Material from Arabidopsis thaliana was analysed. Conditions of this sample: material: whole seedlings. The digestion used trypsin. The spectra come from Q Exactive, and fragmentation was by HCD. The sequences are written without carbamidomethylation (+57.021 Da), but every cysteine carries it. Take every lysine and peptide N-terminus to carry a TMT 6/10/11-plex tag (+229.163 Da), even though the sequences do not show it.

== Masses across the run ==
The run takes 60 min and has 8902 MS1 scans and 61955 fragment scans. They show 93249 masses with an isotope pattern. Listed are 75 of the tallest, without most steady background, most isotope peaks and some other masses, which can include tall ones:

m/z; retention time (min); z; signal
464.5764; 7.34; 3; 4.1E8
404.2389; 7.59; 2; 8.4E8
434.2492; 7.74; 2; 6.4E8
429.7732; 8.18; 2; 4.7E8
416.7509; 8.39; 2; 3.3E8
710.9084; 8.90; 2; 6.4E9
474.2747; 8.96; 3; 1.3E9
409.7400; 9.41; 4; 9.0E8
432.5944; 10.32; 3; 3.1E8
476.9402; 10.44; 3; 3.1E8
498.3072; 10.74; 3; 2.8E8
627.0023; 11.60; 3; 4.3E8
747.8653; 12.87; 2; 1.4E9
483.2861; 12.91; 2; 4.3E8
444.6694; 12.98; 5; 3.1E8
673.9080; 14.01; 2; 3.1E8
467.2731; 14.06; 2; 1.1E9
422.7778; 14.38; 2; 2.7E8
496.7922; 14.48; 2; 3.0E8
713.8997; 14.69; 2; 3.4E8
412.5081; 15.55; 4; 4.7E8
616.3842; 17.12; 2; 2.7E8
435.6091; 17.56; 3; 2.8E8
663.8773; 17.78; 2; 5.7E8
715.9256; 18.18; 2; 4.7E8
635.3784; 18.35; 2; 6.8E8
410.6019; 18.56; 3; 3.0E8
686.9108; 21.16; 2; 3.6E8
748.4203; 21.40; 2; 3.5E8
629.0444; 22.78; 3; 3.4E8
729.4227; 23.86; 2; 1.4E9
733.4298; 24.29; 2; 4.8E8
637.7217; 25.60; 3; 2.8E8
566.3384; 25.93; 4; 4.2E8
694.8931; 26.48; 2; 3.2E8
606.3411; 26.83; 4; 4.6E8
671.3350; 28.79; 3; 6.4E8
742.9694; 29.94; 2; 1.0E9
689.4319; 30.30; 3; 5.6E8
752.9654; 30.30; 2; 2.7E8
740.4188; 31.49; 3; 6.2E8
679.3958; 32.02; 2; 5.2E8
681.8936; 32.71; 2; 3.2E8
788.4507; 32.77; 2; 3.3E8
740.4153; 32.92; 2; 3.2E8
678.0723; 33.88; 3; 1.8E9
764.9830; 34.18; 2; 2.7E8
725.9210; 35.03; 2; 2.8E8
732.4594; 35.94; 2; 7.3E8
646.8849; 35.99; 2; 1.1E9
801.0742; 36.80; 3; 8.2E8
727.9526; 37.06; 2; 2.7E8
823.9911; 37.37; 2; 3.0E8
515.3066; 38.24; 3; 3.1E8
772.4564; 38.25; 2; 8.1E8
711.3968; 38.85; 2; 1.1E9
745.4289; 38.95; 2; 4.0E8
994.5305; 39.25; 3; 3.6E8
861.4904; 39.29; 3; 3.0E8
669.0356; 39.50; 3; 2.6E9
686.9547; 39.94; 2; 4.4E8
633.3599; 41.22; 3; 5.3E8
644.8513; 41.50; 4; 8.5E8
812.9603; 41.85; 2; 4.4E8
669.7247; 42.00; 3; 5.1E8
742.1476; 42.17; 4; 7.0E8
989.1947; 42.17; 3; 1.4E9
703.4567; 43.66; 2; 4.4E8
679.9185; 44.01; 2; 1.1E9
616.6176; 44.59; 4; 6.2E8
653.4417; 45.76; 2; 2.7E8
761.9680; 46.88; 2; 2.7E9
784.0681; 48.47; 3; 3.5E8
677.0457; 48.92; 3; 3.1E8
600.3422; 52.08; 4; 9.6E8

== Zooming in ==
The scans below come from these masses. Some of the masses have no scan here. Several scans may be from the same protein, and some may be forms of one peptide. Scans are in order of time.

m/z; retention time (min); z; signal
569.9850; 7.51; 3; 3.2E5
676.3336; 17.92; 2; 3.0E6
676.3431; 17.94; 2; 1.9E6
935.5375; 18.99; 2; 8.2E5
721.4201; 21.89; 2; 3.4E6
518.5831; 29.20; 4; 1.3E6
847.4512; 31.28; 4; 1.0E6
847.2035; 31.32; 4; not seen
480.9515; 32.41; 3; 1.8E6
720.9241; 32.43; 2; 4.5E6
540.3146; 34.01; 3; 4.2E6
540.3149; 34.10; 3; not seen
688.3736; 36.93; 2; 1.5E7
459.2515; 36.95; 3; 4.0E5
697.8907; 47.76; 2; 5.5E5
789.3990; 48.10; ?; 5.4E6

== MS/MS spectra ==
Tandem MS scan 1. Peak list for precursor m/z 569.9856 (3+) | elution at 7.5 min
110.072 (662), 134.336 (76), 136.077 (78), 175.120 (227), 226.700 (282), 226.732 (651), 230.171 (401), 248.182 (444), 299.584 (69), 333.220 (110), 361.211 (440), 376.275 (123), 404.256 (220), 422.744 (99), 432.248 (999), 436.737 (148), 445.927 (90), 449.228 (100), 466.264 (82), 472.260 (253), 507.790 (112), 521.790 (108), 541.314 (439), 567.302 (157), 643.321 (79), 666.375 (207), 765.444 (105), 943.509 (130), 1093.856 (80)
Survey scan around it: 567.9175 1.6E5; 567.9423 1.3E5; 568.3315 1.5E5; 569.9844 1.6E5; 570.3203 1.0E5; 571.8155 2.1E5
Identified fragments:
- 175.120: y1
- 466.264: y4
- 567.302: y5
- 666.375: y6
- 765.444: y7
- 436.737: b5^2
- 943.509: b6
- 472.260: b6^2
- 521.790: b7^2
- 449.228: y4-17
- 110.072: immonium H
- 230.171: tag ion
Best candidate: RVEEEAVVTHGPR
ID confidence: 0.90
Source protein: DNA ligase (C24_LOCUS802, A0A5S9T8D3)

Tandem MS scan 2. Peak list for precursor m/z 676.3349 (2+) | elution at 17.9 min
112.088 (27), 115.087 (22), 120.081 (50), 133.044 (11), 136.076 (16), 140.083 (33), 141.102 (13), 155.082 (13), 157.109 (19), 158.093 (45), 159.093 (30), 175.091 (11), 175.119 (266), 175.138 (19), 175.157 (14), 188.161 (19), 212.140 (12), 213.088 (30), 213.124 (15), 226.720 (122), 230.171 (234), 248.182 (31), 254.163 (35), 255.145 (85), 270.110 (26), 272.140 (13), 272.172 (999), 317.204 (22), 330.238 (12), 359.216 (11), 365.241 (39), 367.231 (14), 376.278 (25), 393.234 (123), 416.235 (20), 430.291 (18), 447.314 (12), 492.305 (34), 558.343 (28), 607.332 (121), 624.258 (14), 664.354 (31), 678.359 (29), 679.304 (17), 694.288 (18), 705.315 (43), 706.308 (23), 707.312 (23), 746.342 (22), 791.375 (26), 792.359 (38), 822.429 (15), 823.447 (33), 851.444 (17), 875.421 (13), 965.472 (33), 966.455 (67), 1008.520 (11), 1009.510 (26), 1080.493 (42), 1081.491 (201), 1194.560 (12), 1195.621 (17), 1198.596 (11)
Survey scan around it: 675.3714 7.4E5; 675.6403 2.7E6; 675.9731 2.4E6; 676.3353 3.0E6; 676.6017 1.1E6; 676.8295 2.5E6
Identified fragments:
- 175.119: y1
- 272.172: y2
- 393.234: b1
- 492.305: b2
- 607.332: b3
- 664.354: b4
- 965.472: b6
- 1080.493: b7
- 157.109: y1-18
- 158.093: y1-17
- 254.163: y2-18
- 255.145: y2-17
- 365.241: a1
- 213.088: int(DP)
- 112.088: immonium R-17
- 136.076: immonium Y
- 159.093: immonium W
- 230.171: tag ion
Best candidate: YVDGWDDPR
ID confidence: 0.99
Source protein: Glutamine--tRNA ligase, cytoplasmic (OVA9, Q8W4F3)

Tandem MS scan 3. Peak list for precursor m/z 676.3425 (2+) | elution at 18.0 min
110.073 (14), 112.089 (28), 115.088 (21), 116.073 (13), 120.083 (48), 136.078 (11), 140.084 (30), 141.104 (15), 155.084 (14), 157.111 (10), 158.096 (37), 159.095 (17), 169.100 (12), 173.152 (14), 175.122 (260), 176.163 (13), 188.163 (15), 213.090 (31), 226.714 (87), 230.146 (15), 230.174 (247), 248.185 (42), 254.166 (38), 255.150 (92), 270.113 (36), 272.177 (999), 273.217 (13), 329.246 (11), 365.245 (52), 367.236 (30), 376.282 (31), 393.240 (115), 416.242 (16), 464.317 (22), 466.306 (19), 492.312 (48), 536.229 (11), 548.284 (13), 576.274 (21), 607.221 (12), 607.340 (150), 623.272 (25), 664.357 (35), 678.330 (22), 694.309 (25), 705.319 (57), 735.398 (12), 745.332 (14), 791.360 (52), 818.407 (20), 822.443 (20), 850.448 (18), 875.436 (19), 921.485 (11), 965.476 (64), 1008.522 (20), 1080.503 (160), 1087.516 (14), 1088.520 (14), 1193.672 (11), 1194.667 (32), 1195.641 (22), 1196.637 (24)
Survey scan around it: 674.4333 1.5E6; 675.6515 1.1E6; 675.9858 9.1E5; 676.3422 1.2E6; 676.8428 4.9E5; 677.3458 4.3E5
Same precursor as scan 2 and at about the same time. Shared peaks include that scan's b1, b2, b3, b4, b6, b7, y1 and y2.
Identified fragments:
- 175.122: y1
- 272.177: y2
- 393.240: b1
- 492.312: b2
- 607.340: b3
- 664.357: b4
- 850.448: b5
- 965.476: b6
- 1080.503: b7
- 157.111: y1-18
- 158.096: y1-17
- 254.166: y2-18
- 255.150: y2-17
- 365.245: a1
- 464.317: a2
- 822.443: a5
- 213.090: int(DP)
- 112.089: immonium R-17
- 136.078: immonium Y
- 159.095: immonium W
- 230.174: tag ion
Best candidate: YVDGWDDPR
ID confidence: 0.99
Source protein: Glutamine--tRNA ligase, cytoplasmic (OVA9, Q8W4F3)
Likely also present: GECEIGPDFPASSCNR, 3+, precursor 675.64. Ions: b2 416.242, y4 536.229, b3 576.274, y5 623.272, y6 694.309, b4 705.319, y7 791.360, b5 818.407, b6 875.436, b8 1087.516

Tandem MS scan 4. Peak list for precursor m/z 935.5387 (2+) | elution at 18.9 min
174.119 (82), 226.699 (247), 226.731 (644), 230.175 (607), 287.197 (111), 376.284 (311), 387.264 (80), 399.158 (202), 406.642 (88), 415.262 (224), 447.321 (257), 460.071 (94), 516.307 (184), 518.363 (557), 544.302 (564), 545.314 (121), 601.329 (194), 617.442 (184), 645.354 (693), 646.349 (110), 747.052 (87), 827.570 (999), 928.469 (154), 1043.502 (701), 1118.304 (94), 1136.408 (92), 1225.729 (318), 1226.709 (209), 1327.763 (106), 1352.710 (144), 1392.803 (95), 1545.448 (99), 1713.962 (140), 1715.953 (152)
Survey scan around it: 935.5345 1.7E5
Identified fragments:
- 376.284: y1
- 447.321: y2
- 518.363: y3
- 617.442: y4
- 827.570: y6
- 1225.729: y10
- 287.197: b1
- 415.262: b2
- 544.302: b3
- 645.354: b4
- 928.469: b7
- 1043.502: b8
- 1352.710: b11
- 387.264: a2
- 516.307: a3
- 399.158: int(PGED)
- 230.175: tag ion
- 545.314: b3 13C
- 646.349: b4 13C
Best candidate: GQETPGEDPIVAAK
ID confidence: 0.99
Source protein: Beta-D-xylosidase 1 (BXL1, Q9FGY1)

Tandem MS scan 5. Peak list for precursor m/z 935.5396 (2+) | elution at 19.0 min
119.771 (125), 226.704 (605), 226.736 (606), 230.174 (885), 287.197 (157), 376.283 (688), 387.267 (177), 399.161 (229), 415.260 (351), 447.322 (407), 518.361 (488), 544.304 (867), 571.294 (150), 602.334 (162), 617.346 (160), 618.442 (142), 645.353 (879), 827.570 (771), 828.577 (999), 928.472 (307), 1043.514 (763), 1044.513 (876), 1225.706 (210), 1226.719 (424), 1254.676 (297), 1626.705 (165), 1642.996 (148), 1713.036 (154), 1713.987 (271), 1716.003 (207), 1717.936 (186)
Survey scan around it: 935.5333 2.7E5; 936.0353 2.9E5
Same precursor as scan 4 and at about the same time. The peaks in common include that scan's b3, b4, b7, b8, y1, y2, y3 and y6.
Identified fragments:
- 376.283: y1
- 447.322: y2
- 518.361: y3
- 827.570: y6
- 287.197: b1
- 415.260: b2
- 544.304: b3
- 645.353: b4
- 928.472: b7
- 1043.514: b8
- 387.267: a2
- 399.161: int(PGED)
- 230.174: tag ion
- 1044.513: b8 13C
Best candidate: GQETPGEDPIVAAK
ID confidence: 0.99
Source protein: Beta-D-xylosidase 1 (BXL1, Q9FGY1)

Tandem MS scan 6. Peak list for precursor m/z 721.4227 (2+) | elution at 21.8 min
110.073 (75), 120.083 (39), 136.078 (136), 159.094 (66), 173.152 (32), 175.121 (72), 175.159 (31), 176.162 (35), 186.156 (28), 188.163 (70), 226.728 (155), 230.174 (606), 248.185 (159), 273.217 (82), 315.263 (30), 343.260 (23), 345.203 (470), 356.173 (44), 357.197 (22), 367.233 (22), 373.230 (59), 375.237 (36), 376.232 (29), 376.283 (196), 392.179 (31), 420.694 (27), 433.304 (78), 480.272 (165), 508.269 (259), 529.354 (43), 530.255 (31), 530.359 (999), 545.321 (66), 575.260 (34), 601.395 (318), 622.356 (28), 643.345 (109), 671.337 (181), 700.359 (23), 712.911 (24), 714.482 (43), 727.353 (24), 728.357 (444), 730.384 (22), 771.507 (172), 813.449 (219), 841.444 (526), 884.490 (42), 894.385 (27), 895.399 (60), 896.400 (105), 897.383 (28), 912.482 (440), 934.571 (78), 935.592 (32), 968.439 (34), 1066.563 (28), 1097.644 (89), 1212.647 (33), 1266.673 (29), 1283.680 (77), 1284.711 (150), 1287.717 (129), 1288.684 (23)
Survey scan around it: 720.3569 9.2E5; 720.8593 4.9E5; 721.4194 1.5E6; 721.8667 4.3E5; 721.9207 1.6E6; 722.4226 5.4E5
Identified fragments:
- 376.283: y1
- 433.304: y2
- 530.359: y3
- 601.395: y4
- 714.482: y5
- 771.507: y6
- 934.571: y7
- 1097.644: y8
- 345.203: b1
- 508.269: b2
- 671.337: b3
- 728.357: b4
- 841.444: b5
- 912.482: b6
- 1066.563: b8
- 480.272: a2
- 643.345: a3
- 700.359: a4
- 813.449: a5
- 884.490: a6
- 712.911: prec-17^2
- 136.078: immonium Y
- 230.174: tag ion
Best candidate: DYYGLAPGK
ID confidence: 0.99
Source protein: Glutamine--tRNA ligase, cytoplasmic (OVA9, Q8W4F3)

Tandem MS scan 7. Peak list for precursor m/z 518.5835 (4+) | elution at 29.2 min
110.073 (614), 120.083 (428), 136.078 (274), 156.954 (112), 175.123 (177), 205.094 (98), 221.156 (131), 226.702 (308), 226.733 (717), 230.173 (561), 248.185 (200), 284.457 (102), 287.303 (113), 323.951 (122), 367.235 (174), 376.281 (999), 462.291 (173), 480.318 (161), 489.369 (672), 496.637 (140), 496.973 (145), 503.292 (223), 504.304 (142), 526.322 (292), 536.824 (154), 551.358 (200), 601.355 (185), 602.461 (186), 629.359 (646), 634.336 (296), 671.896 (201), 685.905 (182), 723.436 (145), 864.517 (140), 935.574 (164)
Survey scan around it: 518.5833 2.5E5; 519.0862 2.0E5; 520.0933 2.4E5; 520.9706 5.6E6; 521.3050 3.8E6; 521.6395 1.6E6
Identified fragments:
- 376.281: y1
- 489.369: y2
- 602.461: y3
- 367.235: b1
- 480.318: b2
- 551.358: b3
- 864.517: b6
- 935.574: b7
- 536.824: b8^2
- 629.359: b10^2
- 685.905: b11^2
- 110.073: immonium H
- 230.173: tag ion
Best candidate: HLALEAAHQGIVLLK
ID confidence: 0.99
Source protein: Beta-D-xylosidase 1 (BXL1, Q9FGY1)

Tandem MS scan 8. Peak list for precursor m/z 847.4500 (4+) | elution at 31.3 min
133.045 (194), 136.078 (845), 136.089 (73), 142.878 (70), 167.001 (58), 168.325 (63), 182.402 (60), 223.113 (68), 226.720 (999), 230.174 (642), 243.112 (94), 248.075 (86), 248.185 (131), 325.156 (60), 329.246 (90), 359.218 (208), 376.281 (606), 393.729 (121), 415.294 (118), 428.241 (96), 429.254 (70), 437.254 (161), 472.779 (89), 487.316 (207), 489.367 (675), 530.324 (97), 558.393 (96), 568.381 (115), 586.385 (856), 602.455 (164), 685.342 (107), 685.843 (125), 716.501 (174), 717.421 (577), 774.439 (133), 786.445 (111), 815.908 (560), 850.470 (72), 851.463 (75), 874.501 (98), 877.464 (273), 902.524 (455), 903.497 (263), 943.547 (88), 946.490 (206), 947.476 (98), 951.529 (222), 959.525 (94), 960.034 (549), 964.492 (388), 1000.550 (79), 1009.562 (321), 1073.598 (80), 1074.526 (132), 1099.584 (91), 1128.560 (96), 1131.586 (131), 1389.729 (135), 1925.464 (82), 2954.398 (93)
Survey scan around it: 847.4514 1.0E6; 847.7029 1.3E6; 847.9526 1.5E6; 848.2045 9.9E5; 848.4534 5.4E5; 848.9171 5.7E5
Identified fragments:
- 376.281: y1
- 489.367: y2
- 602.455: y3
- 716.501: y4
- 1389.729: y10
- 902.524: y12^2
- 960.034: y13^2
- 1009.562: y14^2
- 1073.598: y15^2
- 329.246: b1
- 487.316: b3
- 586.385: b4
- 717.421: b5
- 877.464: b6
- 964.492: b7
- 943.547: y6-17
- 951.529: y13-17^2
- 1000.550: y14-18^2
- 568.381: b4-18
- 946.490: b7-18
- 558.393: a4
- 243.112: int(NQ)
- 248.075: int(CS)
- 415.294: int(GK)
- 530.324: int(N(deam)GK)
- 133.045: immonium C(cam)
- 136.078: immonium Y
- 230.174: tag ion
Best candidate: VASVMCSYNQVN(deam)GKPTCADENLLK
ID confidence: 0.98
Source protein: Beta-D-xylosidase 1 (BXL1, Q9FGY1)

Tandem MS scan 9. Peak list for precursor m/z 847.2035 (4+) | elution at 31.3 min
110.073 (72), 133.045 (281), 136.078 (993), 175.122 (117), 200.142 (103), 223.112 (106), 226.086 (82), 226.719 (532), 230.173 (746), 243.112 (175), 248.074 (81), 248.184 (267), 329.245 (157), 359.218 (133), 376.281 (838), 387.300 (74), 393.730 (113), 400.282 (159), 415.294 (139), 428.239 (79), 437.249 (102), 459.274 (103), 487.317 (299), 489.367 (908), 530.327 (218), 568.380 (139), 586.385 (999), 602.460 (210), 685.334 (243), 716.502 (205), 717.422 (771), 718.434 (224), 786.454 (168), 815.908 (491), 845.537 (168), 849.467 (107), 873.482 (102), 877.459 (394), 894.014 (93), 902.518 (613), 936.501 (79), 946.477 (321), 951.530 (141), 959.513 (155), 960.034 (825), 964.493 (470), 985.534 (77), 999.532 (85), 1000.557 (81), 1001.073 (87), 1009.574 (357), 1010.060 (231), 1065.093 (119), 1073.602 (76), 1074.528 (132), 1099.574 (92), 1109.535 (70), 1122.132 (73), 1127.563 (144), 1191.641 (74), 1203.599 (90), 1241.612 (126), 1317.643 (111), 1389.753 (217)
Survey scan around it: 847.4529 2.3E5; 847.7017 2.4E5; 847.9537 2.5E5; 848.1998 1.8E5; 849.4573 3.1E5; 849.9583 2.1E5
Relative to scan 8, the neutral mass is about 0.99 Da lighter. Shared peaks include that scan's b6, b7, y1, y2, y3, y4, y10 and y12^2.
Identified fragments:
- 376.281: y1
- 489.367: y2
- 602.460: y3
- 716.502: y4
- 845.537: y5
- 1191.641: y8
- 1389.753: y10
- 902.518: y12^2
- 329.245: b1
- 400.282: b2
- 487.317: b3
- 586.385: b4
- 717.422: b5
- 877.459: b6
- 964.493: b7
- 1127.563: b8
- 1241.612: b9
- 894.014: y12-17^2
- 1000.557: y14-17^2
- 568.380: b4-18
- 946.477: b7-18
- 1109.535: b8-18
- 849.467: a6
- 936.501: a7
- 1099.574: a8
- 243.112: int(NQ)
- 248.074: int(CS)
- 387.300: int(GK-28)
- 415.294: int(GK)
- 133.045: immonium C(cam)
- 136.078: immonium Y
- 230.173: tag ion
- 718.434: b5 13C
- 1001.073: y14-17^2 13C
Best candidate: VASVMCSYNQVNGKPTCADENLLK
ID confidence: 0.99
Source protein: Beta-D-xylosidase 1 (BXL1, Q9FGY1)

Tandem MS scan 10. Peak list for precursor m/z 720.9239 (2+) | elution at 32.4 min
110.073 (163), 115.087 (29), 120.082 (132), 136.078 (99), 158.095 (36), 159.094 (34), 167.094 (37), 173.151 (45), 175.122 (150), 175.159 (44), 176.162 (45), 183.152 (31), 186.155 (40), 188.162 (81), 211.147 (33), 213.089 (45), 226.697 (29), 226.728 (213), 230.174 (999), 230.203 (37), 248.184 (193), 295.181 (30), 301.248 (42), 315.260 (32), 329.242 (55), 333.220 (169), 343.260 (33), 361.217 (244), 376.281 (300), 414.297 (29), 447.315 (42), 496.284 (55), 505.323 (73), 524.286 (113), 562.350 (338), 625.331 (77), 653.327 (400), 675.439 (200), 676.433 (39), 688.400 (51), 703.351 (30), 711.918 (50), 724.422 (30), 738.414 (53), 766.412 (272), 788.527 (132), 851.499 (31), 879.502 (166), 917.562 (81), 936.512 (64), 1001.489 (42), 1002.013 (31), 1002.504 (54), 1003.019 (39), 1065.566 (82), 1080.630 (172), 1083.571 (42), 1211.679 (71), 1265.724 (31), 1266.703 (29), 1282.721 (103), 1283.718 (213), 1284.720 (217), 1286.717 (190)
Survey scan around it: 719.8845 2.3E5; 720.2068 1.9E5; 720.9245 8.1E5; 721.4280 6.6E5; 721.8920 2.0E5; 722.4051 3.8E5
Identified fragments:
- 376.281: y1
- 505.323: y2
- 562.350: y3
- 675.439: y4
- 788.527: y5
- 917.562: y6
- 1080.630: y7
- 361.217: b1
- 524.286: b2
- 653.327: b3
- 766.412: b4
- 879.502: b5
- 936.512: b6
- 1065.566: b7
- 333.220: a1
- 496.284: a2
- 625.331: a3
- 738.414: a4
- 851.499: a5
- 711.918: prec-18^2
- 136.078: immonium Y
- 230.174: tag ion
- 676.433: y4 13C
Best candidate: MYELLGEK
ID confidence: 0.99
Source protein: Glutamine--tRNA ligase, cytoplasmic (OVA9, Q8W4F3)

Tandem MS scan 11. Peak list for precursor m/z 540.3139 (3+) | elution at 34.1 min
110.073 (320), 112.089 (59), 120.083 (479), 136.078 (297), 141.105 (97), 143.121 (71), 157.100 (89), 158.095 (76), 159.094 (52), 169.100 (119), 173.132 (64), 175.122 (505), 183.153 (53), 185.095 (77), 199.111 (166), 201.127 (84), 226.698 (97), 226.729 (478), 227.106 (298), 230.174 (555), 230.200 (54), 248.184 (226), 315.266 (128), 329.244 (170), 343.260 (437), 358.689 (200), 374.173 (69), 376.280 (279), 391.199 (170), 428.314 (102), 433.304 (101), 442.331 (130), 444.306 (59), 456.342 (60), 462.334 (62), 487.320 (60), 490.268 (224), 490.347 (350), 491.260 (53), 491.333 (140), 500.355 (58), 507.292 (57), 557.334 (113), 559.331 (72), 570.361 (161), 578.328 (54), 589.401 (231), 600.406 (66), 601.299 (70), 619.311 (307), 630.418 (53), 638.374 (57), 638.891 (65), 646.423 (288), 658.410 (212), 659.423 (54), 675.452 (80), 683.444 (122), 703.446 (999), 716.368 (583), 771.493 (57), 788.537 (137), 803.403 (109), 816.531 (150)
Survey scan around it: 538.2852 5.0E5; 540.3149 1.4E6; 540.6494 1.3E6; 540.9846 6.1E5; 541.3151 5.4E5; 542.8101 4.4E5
Identified fragments:
- 175.122: y1
- 391.199: y3
- 490.268: y4
- 619.311: y5
- 716.368: y6
- 358.689: y6^2
- 803.403: y7
- 343.260: b1
- 589.401: b3
- 646.423: b4
- 703.446: b5
- 816.531: b6
- 158.095: y1-17
- 374.173: y3-17
- 601.299: y5-18
- 315.266: a1
- 462.334: a2
- 675.452: a5
- 788.537: a6
- 157.100: int(VG)
- 173.132: int(LS-28)
- 185.095: int(SP)
- 199.111: int(PE-28)
- 201.127: int(LS)
- 227.106: int(PE)
- 112.089: immonium R-17
- 120.083: immonium F
- 230.174: tag ion
Best candidate: IFVGGLSPEVTDR
ID confidence: 0.99
Source protein: RZ-1c (AXX17_At5g03680, A0A178UK29)

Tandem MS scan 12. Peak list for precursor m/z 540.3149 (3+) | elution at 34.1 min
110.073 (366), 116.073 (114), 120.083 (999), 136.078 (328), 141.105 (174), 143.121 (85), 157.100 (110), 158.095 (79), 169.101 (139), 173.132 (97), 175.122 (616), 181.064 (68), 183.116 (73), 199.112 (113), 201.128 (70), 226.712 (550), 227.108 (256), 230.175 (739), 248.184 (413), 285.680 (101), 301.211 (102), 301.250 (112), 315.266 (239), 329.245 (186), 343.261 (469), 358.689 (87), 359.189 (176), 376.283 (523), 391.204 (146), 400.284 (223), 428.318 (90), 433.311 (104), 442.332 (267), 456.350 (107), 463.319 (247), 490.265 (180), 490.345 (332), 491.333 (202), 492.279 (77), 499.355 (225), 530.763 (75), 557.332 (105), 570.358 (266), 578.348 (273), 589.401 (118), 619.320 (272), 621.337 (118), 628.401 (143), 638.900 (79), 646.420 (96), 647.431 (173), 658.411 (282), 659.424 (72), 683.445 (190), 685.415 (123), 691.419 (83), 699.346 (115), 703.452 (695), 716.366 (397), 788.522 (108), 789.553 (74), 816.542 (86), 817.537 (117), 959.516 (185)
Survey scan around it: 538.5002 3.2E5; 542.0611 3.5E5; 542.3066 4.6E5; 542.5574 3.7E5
Same precursor as scan 11 and at about the same time. The peaks in common include that scan's b5, b6, y1, y3, y4, y5, y6 and y6^2.
Identified fragments:
- 175.122: y1
- 391.204: y3
- 490.265: y4
- 619.320: y5
- 716.366: y6
- 358.689: y6^2
- 343.261: b1
- 490.345: b2
- 589.401: b3
- 646.420: b4
- 703.452: b5
- 816.542: b6
- 158.095: y1-17
- 699.346: y6-17
- 628.401: b4-18
- 685.415: b5-18
- 315.266: a1
- 120.083: immonium F
- 230.175: tag ion
Best candidate: IFVGGLSPEVTDR
ID confidence: 0.99
Source protein: RZ-1c (AXX17_At5g03680, A0A178UK29)

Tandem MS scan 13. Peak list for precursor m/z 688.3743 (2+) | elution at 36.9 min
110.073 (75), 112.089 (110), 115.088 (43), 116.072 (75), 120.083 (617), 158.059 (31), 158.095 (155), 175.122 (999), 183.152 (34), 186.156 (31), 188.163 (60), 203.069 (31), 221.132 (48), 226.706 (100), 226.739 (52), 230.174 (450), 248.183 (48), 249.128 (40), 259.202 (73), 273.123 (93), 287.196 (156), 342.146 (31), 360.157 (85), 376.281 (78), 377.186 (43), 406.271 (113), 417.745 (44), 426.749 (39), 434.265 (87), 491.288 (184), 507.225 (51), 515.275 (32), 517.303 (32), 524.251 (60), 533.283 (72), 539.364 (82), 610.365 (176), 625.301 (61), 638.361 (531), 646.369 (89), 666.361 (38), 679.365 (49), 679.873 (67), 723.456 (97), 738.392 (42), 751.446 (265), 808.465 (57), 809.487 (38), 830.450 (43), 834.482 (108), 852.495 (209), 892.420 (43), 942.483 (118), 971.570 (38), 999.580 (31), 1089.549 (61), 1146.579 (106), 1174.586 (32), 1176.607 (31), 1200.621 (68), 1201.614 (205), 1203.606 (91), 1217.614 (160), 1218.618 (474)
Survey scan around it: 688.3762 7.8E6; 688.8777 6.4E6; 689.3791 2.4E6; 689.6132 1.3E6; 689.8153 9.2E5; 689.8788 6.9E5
Identified fragments:
- 175.122: y1
- 377.186: y3
- 524.251: y4
- 625.301: y5
- 738.392: y6
- 942.483: y8
- 1089.549: y9
- 287.196: b1
- 434.265: b2
- 491.288: b3
- 638.361: b4
- 751.446: b5
- 852.495: b6
- 999.580: b7
- 1201.614: b9
- 158.095: y1-17
- 273.123: y2-17
- 360.157: y3-17
- 507.225: y4-17
- 834.482: b6-18
- 259.202: a1
- 406.271: a2
- 610.365: a4
- 723.456: a5
- 971.570: a7
- 679.365: prec-18^2
- 679.873: prec-17^2
- 203.069: int(SD)
- 221.132: int(TF-28)
- 249.128: int(TF)
- 112.089: immonium R-17
- 120.083: immonium F
- 230.174: tag ion
Best candidate: GFGFITFSDR
ID confidence: 0.99
Source protein: RZ-1c (AXX17_At5g03680, A0A178UK29)

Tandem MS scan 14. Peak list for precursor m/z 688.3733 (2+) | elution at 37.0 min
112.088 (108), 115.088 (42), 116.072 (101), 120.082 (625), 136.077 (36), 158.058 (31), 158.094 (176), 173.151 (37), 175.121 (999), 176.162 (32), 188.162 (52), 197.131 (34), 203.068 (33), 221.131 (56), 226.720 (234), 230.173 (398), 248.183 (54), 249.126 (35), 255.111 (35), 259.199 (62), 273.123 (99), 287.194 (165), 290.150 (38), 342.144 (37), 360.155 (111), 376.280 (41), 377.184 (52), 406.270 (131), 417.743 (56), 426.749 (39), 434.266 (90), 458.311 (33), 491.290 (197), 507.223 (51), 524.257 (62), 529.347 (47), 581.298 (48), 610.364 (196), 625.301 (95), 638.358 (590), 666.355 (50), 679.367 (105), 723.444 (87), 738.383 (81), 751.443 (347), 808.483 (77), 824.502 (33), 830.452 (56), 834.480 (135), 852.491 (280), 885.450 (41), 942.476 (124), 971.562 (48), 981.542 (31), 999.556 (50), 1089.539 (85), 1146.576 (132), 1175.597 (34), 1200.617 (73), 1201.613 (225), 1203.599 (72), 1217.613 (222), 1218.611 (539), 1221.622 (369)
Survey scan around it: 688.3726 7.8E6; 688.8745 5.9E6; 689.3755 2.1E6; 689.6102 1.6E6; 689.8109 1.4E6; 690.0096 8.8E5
The same precursor as scan 13 and at about the same time. Shared peaks include scan 13's b9, y1, y3, y4, y5, y6, y8 and y9.
Identified fragments:
- 175.121: y1
- 290.150: y2
- 377.184: y3
- 524.257: y4
- 625.301: y5
- 738.383: y6
- 885.450: y7
- 942.476: y8
- 1089.539: y9
- 287.194: b1
- 434.266: b2
- 491.290: b3
- 638.358: b4
- 751.443: b5
- 852.491: b6
- 999.556: b7
- 1201.613: b9
- 158.094: y1-17
- 273.123: y2-17
- 360.155: y3-17
- 507.223: y4-17
- 834.480: b6-18
- 981.542: b7-18
- 259.199: a1
- 406.270: a2
- 610.364: a4
- 723.444: a5
- 824.502: a6
- 971.562: a7
- 679.367: prec-18^2
- 203.068: int(SD)
- 221.131: int(TF-28)
- 249.126: int(TF)
- 112.088: immonium R-17
- 120.082: immonium F
- 230.173: tag ion
Best candidate: GFGFITFSDR
ID confidence: 0.99
Source protein: RZ-1c (AXX17_At5g03680, A0A178UK29)

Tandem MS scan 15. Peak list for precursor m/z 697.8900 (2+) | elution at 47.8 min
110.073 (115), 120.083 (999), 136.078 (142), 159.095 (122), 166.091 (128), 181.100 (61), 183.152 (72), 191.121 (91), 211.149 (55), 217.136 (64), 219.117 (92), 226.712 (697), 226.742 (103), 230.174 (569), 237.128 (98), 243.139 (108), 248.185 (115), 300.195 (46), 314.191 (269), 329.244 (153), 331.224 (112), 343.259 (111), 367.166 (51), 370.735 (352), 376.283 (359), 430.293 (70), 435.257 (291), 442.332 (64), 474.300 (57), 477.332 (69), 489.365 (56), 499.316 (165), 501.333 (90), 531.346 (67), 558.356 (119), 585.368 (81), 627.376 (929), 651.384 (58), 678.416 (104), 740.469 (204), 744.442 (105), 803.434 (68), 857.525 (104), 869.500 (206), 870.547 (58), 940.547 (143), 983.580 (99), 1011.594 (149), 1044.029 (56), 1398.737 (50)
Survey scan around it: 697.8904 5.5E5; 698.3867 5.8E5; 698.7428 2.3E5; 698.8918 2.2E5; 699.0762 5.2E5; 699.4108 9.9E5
Identified fragments:
- 166.091: y1
- 237.128: y2
- 331.224: b1
- 499.316: b3
- 627.376: b4
- 740.469: b5
- 869.500: b6
- 940.547: b7
- 1011.594: b8
- 219.117: y2-18
- 983.580: a8
- 120.083: immonium F
- 230.174: tag ion
Best candidate: TPAQLEAAFAF
ID confidence: 0.99
Source protein: Glutamine--tRNA ligase, cytoplasmic (OVA9, Q8W4F3)

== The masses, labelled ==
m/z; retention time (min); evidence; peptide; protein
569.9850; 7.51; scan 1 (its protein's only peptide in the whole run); RVEEEAVVTHGPR; DNA ligase (A0A5S9T8D3) (rests on one peptide)
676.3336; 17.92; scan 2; YVDGWDDPR; OVA9
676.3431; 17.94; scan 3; YVDGWDDPR; OVA9
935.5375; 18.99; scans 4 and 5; GQETPGEDPIVAAK; BXL1
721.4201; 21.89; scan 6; DYYGLAPGK; OVA9
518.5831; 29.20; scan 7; HLALEAAHQGIVLLK; BXL1
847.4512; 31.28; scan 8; VASVMCSYNQVN(deam)GKPTCADENLLK; BXL1
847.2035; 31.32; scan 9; VASVMCSYNQVNGKPTCADENLLK; BXL1
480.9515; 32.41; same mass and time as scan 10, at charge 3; MYELLGEK; OVA9
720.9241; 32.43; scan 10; MYELLGEK; OVA9
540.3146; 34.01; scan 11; IFVGGLSPEVTDR; RZ-1c (A0A178UK29)
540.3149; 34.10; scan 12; IFVGGLSPEVTDR; RZ-1c (A0A178UK29)
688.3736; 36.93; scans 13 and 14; GFGFITFSDR; RZ-1c (A0A178UK29)
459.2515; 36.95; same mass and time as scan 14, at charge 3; GFGFITFSDR; RZ-1c (A0A178UK29)
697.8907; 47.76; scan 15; TPAQLEAAFAF; OVA9
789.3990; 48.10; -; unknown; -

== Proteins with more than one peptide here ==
- Scans 2, 3, 6, 10 and 15: 4 peptides of Glutamine--tRNA ligase, cytoplasmic (OVA9, Q8W4F3). These scans cover residues 88-98, 178-185, 519-527 and 642-650 of its 795 residues.
- Scans 4, 5, 7, 8 and 9: 3 peptides of Beta-D-xylosidase 1 (BXL1, Q9FGY1). These scans cover residues 175-188, 257-280 and 390-404 of its 774 residues.
- Scans 11, 12, 13 and 14: 2 peptides of RZ-1c (AXX17_At5g03680, A0A178UK29). These scans cover residues 9-21 and 49-58 of its 310 residues.